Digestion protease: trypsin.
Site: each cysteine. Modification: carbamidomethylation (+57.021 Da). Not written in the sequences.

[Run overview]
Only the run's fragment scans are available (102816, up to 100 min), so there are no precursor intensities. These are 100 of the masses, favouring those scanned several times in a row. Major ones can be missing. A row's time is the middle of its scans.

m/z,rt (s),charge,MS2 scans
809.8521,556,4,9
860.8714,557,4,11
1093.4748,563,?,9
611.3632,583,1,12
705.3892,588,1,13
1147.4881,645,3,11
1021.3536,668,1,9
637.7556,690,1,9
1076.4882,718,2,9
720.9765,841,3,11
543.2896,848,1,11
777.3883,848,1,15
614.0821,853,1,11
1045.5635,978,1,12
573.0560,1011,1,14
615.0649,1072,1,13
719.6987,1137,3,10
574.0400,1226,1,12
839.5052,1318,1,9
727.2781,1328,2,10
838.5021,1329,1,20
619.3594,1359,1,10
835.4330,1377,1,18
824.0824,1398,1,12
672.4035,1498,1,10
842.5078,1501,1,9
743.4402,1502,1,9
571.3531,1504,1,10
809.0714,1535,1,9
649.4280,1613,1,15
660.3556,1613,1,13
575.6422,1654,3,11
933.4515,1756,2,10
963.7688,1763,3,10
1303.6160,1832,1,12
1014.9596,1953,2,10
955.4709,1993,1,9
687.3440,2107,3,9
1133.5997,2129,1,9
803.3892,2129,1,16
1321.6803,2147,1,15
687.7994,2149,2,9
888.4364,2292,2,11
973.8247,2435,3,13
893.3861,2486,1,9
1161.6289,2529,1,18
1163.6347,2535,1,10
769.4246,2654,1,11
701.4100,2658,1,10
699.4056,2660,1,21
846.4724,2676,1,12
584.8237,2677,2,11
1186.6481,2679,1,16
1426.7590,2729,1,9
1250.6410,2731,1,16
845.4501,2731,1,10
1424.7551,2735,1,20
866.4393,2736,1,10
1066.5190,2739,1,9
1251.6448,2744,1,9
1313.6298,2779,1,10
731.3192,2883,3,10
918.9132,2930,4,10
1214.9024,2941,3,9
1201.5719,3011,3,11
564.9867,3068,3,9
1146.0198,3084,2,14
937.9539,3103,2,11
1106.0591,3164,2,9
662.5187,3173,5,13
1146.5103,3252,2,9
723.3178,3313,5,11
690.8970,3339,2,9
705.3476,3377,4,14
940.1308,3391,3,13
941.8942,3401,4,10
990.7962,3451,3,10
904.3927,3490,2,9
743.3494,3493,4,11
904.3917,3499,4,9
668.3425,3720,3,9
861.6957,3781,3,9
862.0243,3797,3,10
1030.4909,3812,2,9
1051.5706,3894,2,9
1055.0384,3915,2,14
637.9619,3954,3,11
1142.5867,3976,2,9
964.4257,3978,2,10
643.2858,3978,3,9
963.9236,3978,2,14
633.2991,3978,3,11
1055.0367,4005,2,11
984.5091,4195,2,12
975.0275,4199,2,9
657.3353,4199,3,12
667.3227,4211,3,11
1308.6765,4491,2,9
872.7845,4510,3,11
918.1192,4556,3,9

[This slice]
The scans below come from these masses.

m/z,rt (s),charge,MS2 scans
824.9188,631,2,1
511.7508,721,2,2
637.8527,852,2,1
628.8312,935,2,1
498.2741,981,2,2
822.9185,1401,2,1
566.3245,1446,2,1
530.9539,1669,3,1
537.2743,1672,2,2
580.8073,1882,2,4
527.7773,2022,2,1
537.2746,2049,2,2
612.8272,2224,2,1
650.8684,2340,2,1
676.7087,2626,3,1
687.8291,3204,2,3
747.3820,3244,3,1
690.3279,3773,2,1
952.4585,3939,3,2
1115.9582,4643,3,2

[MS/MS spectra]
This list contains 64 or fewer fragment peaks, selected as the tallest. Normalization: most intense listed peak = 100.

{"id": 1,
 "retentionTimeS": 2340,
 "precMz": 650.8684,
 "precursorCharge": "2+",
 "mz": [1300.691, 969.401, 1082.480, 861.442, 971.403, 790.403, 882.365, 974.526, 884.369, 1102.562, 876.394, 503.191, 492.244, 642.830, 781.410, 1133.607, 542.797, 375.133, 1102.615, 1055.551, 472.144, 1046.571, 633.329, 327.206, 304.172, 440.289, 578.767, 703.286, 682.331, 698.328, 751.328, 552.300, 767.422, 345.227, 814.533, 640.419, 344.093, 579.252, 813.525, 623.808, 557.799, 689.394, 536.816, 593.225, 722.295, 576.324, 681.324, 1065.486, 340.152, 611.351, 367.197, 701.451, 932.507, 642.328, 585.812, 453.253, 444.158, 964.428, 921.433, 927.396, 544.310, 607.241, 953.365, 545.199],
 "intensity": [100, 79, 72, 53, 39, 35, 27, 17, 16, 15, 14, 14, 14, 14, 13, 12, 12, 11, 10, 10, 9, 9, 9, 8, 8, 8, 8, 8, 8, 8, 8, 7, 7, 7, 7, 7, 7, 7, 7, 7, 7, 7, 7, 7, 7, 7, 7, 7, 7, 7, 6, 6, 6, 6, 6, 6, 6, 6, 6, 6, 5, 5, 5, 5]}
Peptide call: VVQLANALETSR
Probability: 0.90
Explained peaks:
861.442	y(8)
790.403	y(7)
974.526	y(9)
492.244	y(4)
542.797	y(10)-H2O^2
327.206	b(3)
440.289	b(4)

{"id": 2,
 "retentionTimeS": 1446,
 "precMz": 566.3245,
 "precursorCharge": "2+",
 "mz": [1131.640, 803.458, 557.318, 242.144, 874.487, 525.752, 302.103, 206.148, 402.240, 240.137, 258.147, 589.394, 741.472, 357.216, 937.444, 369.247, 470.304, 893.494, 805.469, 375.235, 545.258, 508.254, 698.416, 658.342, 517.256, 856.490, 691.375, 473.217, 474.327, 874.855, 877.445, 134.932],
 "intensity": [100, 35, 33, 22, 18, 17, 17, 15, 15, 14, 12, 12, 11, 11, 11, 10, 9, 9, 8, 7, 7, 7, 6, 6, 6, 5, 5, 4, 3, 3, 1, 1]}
Peptide call: EKASELVSLR
Probability: 0.99
Explained peaks:
1131.640	parent
803.458	y(7)
557.318	parent-H2O^2
874.487	y(8)
402.240	y(7)^2
240.137	b(2)-H2O
258.147	b(2)
375.235	y(3)
545.258	b(5)
698.416	y(6)-H2O
658.342	b(6)
856.490	y(8)-H2O

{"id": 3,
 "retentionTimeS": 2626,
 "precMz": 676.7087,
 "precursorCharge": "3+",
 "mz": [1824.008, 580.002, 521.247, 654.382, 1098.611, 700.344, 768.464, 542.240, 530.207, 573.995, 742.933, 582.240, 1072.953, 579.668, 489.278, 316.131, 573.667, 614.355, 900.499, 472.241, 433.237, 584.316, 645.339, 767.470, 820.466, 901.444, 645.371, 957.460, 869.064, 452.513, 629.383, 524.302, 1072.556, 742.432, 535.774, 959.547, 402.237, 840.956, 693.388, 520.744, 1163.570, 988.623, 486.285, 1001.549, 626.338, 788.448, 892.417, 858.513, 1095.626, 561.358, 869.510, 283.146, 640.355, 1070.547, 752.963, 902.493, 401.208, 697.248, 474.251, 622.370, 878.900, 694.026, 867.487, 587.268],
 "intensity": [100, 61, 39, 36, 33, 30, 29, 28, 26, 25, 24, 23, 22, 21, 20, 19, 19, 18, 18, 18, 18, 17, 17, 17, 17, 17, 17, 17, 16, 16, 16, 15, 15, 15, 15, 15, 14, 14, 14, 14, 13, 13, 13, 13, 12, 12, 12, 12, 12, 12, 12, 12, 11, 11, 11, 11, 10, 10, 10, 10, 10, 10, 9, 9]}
Peptide call: GFSPGVVTGKPVYLHGSLGR
Probability: 0.90
Explained peaks:
1824.008	y(18)
1098.611	y(10)
742.933	y(14)^2+i
579.668	y(17)^3
489.278	y(5)
645.339	b(13)^2
820.466	y(16)^2
742.432	y(14)^2
693.388	b(14)-NH3^2
1001.549	y(9)
626.338	y(6)
902.493	y(8)

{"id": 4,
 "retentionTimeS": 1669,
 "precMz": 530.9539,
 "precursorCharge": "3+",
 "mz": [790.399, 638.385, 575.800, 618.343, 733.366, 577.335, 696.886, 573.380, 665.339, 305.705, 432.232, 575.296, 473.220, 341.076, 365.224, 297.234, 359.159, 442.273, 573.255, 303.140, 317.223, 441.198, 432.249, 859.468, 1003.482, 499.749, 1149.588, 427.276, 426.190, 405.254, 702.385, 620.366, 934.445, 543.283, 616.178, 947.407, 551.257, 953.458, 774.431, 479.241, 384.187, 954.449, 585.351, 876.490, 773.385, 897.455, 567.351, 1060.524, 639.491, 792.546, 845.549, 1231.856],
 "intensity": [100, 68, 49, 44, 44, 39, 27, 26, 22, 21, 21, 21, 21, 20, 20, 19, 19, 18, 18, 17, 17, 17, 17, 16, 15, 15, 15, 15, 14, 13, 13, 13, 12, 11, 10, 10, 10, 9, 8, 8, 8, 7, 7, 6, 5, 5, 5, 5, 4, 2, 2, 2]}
Peptide call: AELKPVYGDSVDVAK
Probability: 0.99
Explained peaks:
790.399	y(8)
638.385	b(6)
618.343	y(6)
733.366	y(7)
575.296	y(11)^2
359.159	GDSV internal
442.273	b(4)
317.223	y(3)
432.249	y(4)
1149.588	y(11)
620.366	b(6)-H2O
953.458	y(9)
773.385	y(8)-NH3
1060.524	b(10)

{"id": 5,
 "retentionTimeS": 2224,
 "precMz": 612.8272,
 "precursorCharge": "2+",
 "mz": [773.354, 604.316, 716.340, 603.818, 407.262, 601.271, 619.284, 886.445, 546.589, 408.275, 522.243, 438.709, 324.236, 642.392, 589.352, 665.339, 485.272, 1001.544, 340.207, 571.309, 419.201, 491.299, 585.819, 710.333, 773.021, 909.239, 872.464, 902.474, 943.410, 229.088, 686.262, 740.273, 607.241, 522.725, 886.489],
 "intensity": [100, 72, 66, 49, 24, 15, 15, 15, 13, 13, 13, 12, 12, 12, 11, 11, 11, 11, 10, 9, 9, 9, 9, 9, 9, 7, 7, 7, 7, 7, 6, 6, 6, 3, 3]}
Peptide call: QPLLGPPESMR
Probability: 0.99
Explained peaks:
773.354	y(7)
604.316	parent-NH3^2
716.340	y(6)
603.818	parent-H2O^2
601.271	y(5)-H2O
619.284	y(5)
886.445	y(8)
522.243	y(4)
491.299	b(5)-H2O
902.474	b(9)-NH3

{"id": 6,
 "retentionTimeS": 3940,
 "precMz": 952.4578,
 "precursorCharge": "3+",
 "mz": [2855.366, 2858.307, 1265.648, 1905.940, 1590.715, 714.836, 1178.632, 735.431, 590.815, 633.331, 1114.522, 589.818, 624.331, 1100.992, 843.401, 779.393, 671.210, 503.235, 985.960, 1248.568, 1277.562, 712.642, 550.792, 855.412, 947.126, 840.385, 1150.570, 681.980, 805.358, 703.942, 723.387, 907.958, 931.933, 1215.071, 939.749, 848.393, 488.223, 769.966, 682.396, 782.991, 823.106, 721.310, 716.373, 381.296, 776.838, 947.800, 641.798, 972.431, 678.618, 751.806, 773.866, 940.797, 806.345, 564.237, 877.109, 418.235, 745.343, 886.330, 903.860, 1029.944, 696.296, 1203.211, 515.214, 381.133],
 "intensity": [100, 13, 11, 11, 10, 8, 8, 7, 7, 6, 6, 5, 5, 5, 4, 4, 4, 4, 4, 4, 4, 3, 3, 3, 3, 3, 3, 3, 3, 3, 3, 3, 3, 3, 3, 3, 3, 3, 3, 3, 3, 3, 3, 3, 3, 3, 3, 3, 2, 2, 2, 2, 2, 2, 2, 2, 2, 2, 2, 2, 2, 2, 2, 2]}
Peptide call: AKN[Deamidated]GDAWVEAAGQQYSPSQMGAFVLTK
Probability: 0.50
Runners-up: something else (0.50)
Explained peaks:
2855.366	parent
1265.648	y(12)
1590.715	b(15)
1178.632	y(11)
735.431	y(7)
633.331	y(12)^2
1114.522	b(11)
589.818	y(11)^2
624.331	y(12)-H2O^2
843.401	b(8)
641.798	b(13)-NH3^2
972.431	b(9)

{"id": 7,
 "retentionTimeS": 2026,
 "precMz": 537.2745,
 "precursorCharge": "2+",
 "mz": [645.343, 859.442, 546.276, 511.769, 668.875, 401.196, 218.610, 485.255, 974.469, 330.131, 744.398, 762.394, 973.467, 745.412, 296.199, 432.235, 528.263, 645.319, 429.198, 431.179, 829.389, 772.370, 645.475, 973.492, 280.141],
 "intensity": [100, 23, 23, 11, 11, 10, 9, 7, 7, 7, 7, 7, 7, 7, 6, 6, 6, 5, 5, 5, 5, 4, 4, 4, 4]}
Peptide call: VDN[Deamidated]VVNWAR
Probability: 0.95
Explained peaks:
645.343	y(5)
859.442	y(7)
546.276	y(4)
974.469	y(8)
330.131	b(3)
432.235	y(3)
528.263	b(5)
429.198	b(4)

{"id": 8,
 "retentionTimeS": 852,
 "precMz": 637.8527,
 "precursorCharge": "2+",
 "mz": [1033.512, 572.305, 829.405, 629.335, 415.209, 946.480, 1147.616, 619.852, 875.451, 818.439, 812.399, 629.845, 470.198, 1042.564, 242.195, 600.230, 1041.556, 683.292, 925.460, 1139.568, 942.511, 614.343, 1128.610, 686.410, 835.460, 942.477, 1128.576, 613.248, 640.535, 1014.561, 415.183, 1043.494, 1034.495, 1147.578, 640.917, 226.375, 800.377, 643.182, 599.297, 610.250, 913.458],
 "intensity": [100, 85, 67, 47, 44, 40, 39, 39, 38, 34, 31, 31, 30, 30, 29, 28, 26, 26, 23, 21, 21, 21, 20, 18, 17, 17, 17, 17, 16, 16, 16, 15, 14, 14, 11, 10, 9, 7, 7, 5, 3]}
Peptide call: KLSAGDQELVSK
Probability: 0.99
Explained peaks:
1033.512	y(10)
572.305	b(6)
829.405	b(8)
629.335	parent-NH3^2
415.209	b(8)^2
946.480	y(9)
875.451	y(8)
818.439	y(7)
1042.564	b(10)+i
1041.556	b(10)
925.460	b(9)-NH3
942.477	b(9)
1128.576	b(11)

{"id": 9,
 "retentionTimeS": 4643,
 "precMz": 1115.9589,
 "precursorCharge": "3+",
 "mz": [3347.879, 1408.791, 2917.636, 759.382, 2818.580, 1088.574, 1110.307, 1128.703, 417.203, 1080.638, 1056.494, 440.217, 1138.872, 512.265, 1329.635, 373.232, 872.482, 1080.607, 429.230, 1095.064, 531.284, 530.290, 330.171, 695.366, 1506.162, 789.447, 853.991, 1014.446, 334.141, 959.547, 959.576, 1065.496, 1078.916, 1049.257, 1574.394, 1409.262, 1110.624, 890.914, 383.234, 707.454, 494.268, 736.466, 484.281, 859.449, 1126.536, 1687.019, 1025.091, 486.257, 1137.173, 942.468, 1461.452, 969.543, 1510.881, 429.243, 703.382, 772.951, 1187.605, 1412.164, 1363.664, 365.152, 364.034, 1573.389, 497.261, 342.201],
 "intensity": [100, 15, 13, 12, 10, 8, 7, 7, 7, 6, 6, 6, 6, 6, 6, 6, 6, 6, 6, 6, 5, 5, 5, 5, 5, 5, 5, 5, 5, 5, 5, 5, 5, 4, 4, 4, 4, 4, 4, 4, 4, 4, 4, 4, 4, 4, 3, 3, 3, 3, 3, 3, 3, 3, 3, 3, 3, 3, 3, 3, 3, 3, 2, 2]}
Peptide call: ISEVTPDSLMLLEVLKPAPEVLVLGTGATPQK
Probability: 0.90
Explained peaks:
1408.791	y(27)^2
2917.636	y(28)
1080.638	y(21)^2
512.265	b(5)-H2O
872.482	y(9)
429.230	b(4)
530.290	b(5)
330.171	b(3)
789.447	y(16)^2
959.576	y(19)^2
1049.257	y(30)^3
1137.173	y(22)^2
942.468	b(9)
1573.389	y(30)^2

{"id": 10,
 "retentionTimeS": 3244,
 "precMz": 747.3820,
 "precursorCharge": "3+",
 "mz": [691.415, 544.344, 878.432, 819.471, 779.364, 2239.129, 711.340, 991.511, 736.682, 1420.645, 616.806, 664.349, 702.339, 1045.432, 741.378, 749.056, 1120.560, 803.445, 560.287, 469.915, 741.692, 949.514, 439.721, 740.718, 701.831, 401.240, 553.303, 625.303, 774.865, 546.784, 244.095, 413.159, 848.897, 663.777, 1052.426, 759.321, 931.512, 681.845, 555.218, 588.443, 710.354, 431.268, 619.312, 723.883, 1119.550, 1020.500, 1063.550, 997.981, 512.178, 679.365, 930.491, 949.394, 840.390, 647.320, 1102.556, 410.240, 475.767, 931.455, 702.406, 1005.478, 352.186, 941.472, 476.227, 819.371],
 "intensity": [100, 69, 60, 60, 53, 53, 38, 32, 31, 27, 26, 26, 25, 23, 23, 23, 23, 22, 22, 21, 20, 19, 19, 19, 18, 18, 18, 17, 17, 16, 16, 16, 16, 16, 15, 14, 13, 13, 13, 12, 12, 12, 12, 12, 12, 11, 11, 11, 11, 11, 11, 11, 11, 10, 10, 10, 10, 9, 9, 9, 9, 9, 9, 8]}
Peptide call: unknown

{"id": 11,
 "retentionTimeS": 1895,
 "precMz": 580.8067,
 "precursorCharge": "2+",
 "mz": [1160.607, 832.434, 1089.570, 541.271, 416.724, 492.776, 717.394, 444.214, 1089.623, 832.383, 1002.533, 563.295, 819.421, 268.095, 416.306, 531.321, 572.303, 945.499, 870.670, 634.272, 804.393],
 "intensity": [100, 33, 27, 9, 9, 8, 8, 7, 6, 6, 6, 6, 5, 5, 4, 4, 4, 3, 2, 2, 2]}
Peptide call: ASGIDWDLRK
Probability: 0.99
Explained peaks:
1160.607	parent
832.434	y(6)
1089.570	y(9)
416.724	y(6)^2
492.776	y(8)-H2O^2
717.394	y(5)
444.214	b(5)
1002.533	y(8)
416.306	y(3)
531.321	y(4)
572.303	parent-NH3^2
945.499	y(7)

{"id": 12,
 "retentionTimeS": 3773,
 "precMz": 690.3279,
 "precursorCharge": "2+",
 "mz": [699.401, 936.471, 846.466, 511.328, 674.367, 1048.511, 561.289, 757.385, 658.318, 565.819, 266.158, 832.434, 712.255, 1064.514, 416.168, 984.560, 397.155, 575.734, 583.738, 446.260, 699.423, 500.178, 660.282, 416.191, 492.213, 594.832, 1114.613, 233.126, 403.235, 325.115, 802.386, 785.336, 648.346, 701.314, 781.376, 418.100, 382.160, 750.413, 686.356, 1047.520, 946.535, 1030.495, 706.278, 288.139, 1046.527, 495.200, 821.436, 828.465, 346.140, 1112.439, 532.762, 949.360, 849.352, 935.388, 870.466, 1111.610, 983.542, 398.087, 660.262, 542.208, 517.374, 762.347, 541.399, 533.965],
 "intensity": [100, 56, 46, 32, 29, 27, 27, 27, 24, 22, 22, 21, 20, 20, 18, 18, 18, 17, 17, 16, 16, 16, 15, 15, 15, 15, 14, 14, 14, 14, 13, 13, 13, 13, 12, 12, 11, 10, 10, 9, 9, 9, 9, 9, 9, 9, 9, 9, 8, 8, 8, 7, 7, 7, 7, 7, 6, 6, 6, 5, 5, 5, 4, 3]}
Peptide call: EWQDFLDVAEK
Probability: 0.99
Explained peaks:
936.471	y(8)
674.367	y(6)
561.289	y(5)
1064.514	y(9)
446.260	y(4)
416.191	a(3)
706.278	b(5)
288.139	a(2)
1046.527	y(9)-H2O
821.436	y(7)
532.762	y(9)^2

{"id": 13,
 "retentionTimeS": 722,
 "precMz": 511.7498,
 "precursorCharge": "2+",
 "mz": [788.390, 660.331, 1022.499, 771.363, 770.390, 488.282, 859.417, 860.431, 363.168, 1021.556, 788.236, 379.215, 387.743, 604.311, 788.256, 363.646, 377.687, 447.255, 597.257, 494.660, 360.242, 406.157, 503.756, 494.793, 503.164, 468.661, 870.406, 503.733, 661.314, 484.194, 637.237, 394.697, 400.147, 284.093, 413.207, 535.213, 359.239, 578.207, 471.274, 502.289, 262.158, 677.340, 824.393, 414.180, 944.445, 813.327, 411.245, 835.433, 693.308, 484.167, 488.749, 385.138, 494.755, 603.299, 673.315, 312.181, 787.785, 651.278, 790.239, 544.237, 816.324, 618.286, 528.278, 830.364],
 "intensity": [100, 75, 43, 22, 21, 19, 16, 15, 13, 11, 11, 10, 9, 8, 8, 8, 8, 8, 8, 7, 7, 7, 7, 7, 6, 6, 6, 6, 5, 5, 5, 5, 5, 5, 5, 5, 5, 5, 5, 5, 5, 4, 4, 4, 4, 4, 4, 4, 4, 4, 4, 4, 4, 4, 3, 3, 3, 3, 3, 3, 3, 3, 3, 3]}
Peptide call: YAQGDEALR
Probability: 0.99
Explained peaks:
788.390	y(7)
660.331	y(6)
771.363	y(7)-NH3
770.390	y(7)-H2O
488.282	y(4)
859.417	y(8)
363.168	b(3)
394.697	y(7)^2
535.213	b(5)
359.239	y(3)
603.299	y(5)
830.364	b(8)-H2O

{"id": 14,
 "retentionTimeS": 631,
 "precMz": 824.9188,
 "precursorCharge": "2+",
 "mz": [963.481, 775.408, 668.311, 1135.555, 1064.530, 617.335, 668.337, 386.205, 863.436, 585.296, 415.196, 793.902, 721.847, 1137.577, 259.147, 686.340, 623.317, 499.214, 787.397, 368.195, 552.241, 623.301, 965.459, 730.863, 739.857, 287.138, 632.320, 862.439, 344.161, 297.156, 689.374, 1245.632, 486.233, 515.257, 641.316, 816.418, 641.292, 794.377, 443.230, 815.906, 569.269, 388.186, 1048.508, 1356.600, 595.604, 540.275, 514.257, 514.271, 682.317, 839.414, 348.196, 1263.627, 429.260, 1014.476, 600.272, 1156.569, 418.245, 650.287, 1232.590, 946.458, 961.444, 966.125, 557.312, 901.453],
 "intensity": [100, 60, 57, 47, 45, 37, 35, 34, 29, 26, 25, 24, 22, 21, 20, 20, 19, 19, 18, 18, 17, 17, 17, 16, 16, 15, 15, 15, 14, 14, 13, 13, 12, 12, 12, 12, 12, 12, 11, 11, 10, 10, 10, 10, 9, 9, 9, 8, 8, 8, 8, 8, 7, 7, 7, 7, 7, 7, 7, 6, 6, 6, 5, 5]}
Peptide call: VASGAQATTSSAQAATAR
Probability: 0.99
Explained peaks:
963.481	y(10)
775.408	y(8)
1135.555	y(12)
1064.530	y(11)
617.335	y(6)
668.337	b(8)-H2O
386.205	b(5)
585.296	b(7)
686.340	b(8)
623.317	y(13)-H2O^2
787.397	b(9)
368.195	b(5)-H2O
730.863	y(16)-H2O^2
739.857	y(16)^2
632.320	y(13)^2
862.439	y(9)
297.156	b(4)-H2O
1245.632	y(13)-H2O
816.418	parent-NH3^2
815.906	parent-H2O^2
514.257	b(6)
1263.627	y(13)
1014.476	b(12)-H2O
418.245	y(4)
946.458	y(10)-NH3
961.444	b(11)

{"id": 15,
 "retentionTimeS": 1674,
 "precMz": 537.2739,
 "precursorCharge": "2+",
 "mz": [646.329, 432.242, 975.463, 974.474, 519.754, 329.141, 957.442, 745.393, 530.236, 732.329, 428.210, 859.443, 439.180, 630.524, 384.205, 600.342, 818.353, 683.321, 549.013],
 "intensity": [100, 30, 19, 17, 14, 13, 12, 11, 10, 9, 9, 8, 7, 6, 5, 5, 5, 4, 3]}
The same precursor as scan 7, but 6 min earlier. A modification may sit on another residue here, which would move the fragments between the two sites. The peaks in common include scan 7's y(3), y(7) and y(8).
Peptide call: VDNVVN[Deamidated]WAR
Probability: 0.98
Explained peaks:
646.329	y(5)
432.242	y(3)
974.474	y(8)
329.141	b(3)
957.442	y(8)-NH3
745.393	y(6)
530.236	y(4)-NH3
428.210	b(4)
859.443	y(7)

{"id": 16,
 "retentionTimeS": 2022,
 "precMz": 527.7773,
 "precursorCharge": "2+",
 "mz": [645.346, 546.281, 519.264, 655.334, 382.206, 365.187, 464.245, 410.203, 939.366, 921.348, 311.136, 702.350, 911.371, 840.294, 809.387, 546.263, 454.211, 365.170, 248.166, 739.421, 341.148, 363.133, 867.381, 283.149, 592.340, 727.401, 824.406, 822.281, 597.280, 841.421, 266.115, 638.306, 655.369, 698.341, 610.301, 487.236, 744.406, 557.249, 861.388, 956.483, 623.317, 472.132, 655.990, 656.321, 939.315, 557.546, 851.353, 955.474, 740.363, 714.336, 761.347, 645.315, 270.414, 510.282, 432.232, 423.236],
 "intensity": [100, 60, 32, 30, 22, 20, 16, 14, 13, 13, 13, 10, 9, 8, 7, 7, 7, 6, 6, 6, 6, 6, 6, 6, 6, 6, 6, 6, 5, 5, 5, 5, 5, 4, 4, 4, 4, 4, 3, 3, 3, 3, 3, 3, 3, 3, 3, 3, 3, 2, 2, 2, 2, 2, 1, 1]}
Relative to scan 7, this peptide measures about 18.99 Da lighter. The peaks in common include scan 7's y(3), y(4) and y(5). Shifted by that mass: scan 7's b(3) to 311.136, b(4) to 410.203, y(8) to 955.474.
Peptide call: VD[Dehydrated]NVVNWAR
Probability: 0.90
Explained peaks:
645.346	y(5)
546.281	y(4)
519.264	parent-NH3^2
382.206	a(4)
410.203	b(4)
311.136	b(3)
809.387	b(7)
727.401	y(6)-NH3
841.421	y(7)-NH3
744.406	y(6)
956.483	y(8)+i
623.317	b(6)
955.474	y(8)
432.232	y(3)

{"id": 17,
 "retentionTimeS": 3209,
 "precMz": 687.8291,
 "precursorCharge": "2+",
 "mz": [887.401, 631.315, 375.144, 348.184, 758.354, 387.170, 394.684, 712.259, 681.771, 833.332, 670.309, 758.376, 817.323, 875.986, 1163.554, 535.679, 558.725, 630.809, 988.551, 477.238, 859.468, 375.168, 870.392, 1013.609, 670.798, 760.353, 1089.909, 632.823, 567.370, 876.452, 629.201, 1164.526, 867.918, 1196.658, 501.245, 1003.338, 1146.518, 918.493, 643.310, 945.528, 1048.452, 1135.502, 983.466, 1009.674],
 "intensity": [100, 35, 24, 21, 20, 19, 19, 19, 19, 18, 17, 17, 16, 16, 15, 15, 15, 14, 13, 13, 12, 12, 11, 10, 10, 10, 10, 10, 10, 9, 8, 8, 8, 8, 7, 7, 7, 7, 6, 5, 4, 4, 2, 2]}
Peptide call: NPYIEAWYYR
Probability: 0.99
Explained peaks:
887.401	y(6)
758.354	y(5)
670.309	b(6)-H2O
1163.554	y(8)
630.809	y(9)^2
477.238	YIEA internal
375.168	b(3)
870.392	y(6)-NH3
501.245	y(3)
1146.518	y(8)-NH3
983.466	y(7)-NH3

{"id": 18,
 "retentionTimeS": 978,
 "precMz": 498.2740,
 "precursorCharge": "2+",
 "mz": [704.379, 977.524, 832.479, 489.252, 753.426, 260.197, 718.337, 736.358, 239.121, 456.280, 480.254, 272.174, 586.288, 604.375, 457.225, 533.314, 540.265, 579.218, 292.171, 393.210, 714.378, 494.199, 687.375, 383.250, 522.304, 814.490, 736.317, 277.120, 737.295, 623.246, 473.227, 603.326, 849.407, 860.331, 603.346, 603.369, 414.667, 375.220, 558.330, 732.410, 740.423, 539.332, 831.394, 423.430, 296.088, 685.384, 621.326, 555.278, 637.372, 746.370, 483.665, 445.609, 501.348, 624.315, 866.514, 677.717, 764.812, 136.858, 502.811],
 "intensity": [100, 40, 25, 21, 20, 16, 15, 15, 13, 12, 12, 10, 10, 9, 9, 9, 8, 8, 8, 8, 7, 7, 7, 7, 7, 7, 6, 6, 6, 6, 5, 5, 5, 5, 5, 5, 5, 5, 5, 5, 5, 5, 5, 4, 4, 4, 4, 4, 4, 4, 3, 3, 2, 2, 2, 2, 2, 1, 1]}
Peptide call: YKTIDDLK
Probability: 0.95
Explained peaks:
704.379	y(6)
832.479	y(7)
260.197	y(2)
718.337	b(6)-H2O
736.358	b(6)
292.171	b(2)
393.210	b(3)
473.227	y(4)-NH3
603.326	y(5)
375.220	y(3)
621.326	b(5)

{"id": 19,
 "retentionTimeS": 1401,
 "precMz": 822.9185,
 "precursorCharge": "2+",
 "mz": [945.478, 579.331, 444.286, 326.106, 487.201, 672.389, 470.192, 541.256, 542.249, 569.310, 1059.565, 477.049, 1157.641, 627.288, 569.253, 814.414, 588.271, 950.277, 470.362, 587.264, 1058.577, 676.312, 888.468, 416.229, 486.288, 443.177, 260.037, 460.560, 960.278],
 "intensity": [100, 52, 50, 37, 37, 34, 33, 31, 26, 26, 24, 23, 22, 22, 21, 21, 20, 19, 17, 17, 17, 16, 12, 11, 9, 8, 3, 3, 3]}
Peptide call: EGDSVVIGQCRPLSK
Probability: 0.90
Explained peaks:
945.478	y(8)
579.331	y(10)^2
444.286	y(4)
672.389	y(12)^2
470.192	b(5)-H2O
542.249	QCRP internal
1157.641	y(10)
569.253	b(6)-H2O
814.414	parent-NH3^2
587.264	b(6)
1058.577	y(9)
888.468	y(7)

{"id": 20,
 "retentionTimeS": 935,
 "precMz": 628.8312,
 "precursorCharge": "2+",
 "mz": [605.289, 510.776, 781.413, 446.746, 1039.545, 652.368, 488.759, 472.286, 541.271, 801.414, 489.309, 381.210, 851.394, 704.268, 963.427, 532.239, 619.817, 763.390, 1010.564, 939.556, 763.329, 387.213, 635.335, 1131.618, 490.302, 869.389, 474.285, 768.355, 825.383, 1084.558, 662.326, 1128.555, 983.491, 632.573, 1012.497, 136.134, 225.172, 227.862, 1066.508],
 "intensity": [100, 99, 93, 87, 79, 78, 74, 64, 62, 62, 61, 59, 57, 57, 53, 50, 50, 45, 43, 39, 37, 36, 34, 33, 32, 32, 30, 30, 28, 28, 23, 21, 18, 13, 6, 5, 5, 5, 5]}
Peptide call: FAEKEYTIQK
Probability: 0.90
Explained peaks:
605.289	b(5)
510.776	y(8)-H2O^2
781.413	y(6)
446.746	y(7)-NH3^2
652.368	y(5)
472.286	y(4)-NH3
489.309	y(4)
851.394	b(7)-H2O
619.817	parent-H2O^2
763.390	y(6)-H2O
635.335	y(5)-NH3
869.389	b(7)
768.355	b(6)

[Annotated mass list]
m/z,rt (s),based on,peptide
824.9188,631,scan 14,VASGAQATTSSAQAATAR
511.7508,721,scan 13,YAQGDEALR
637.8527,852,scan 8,KLSAGDQELVSK
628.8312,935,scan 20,FAEKEYTIQK
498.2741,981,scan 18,YKTIDDLK
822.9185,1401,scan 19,EGDSVVIGQCRPLSK
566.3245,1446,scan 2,EKASELVSLR
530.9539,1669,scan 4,AELKPVYGDSVDVAK
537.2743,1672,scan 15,VDNVVN[Deamidated]WAR
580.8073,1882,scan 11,ASGIDWDLRK
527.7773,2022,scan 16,VD[Dehydrated]NVVNWAR
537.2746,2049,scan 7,VDN[Deamidated]VVNWAR
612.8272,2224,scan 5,QPLLGPPESMR
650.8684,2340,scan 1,VVQLANALETSR
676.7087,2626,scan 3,GFSPGVVTGKPVYLHGSLGR
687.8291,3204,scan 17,NPYIEAWYYR
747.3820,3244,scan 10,no label
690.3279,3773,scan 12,EWQDFLDVAEK
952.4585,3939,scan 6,AKN[Deamidated]GDAWVEAAGQQYSPSQMGAFVLTK (uncertain)
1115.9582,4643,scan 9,ISEVTPDSLMLLEVLKPAPEVLVLGTGATPQK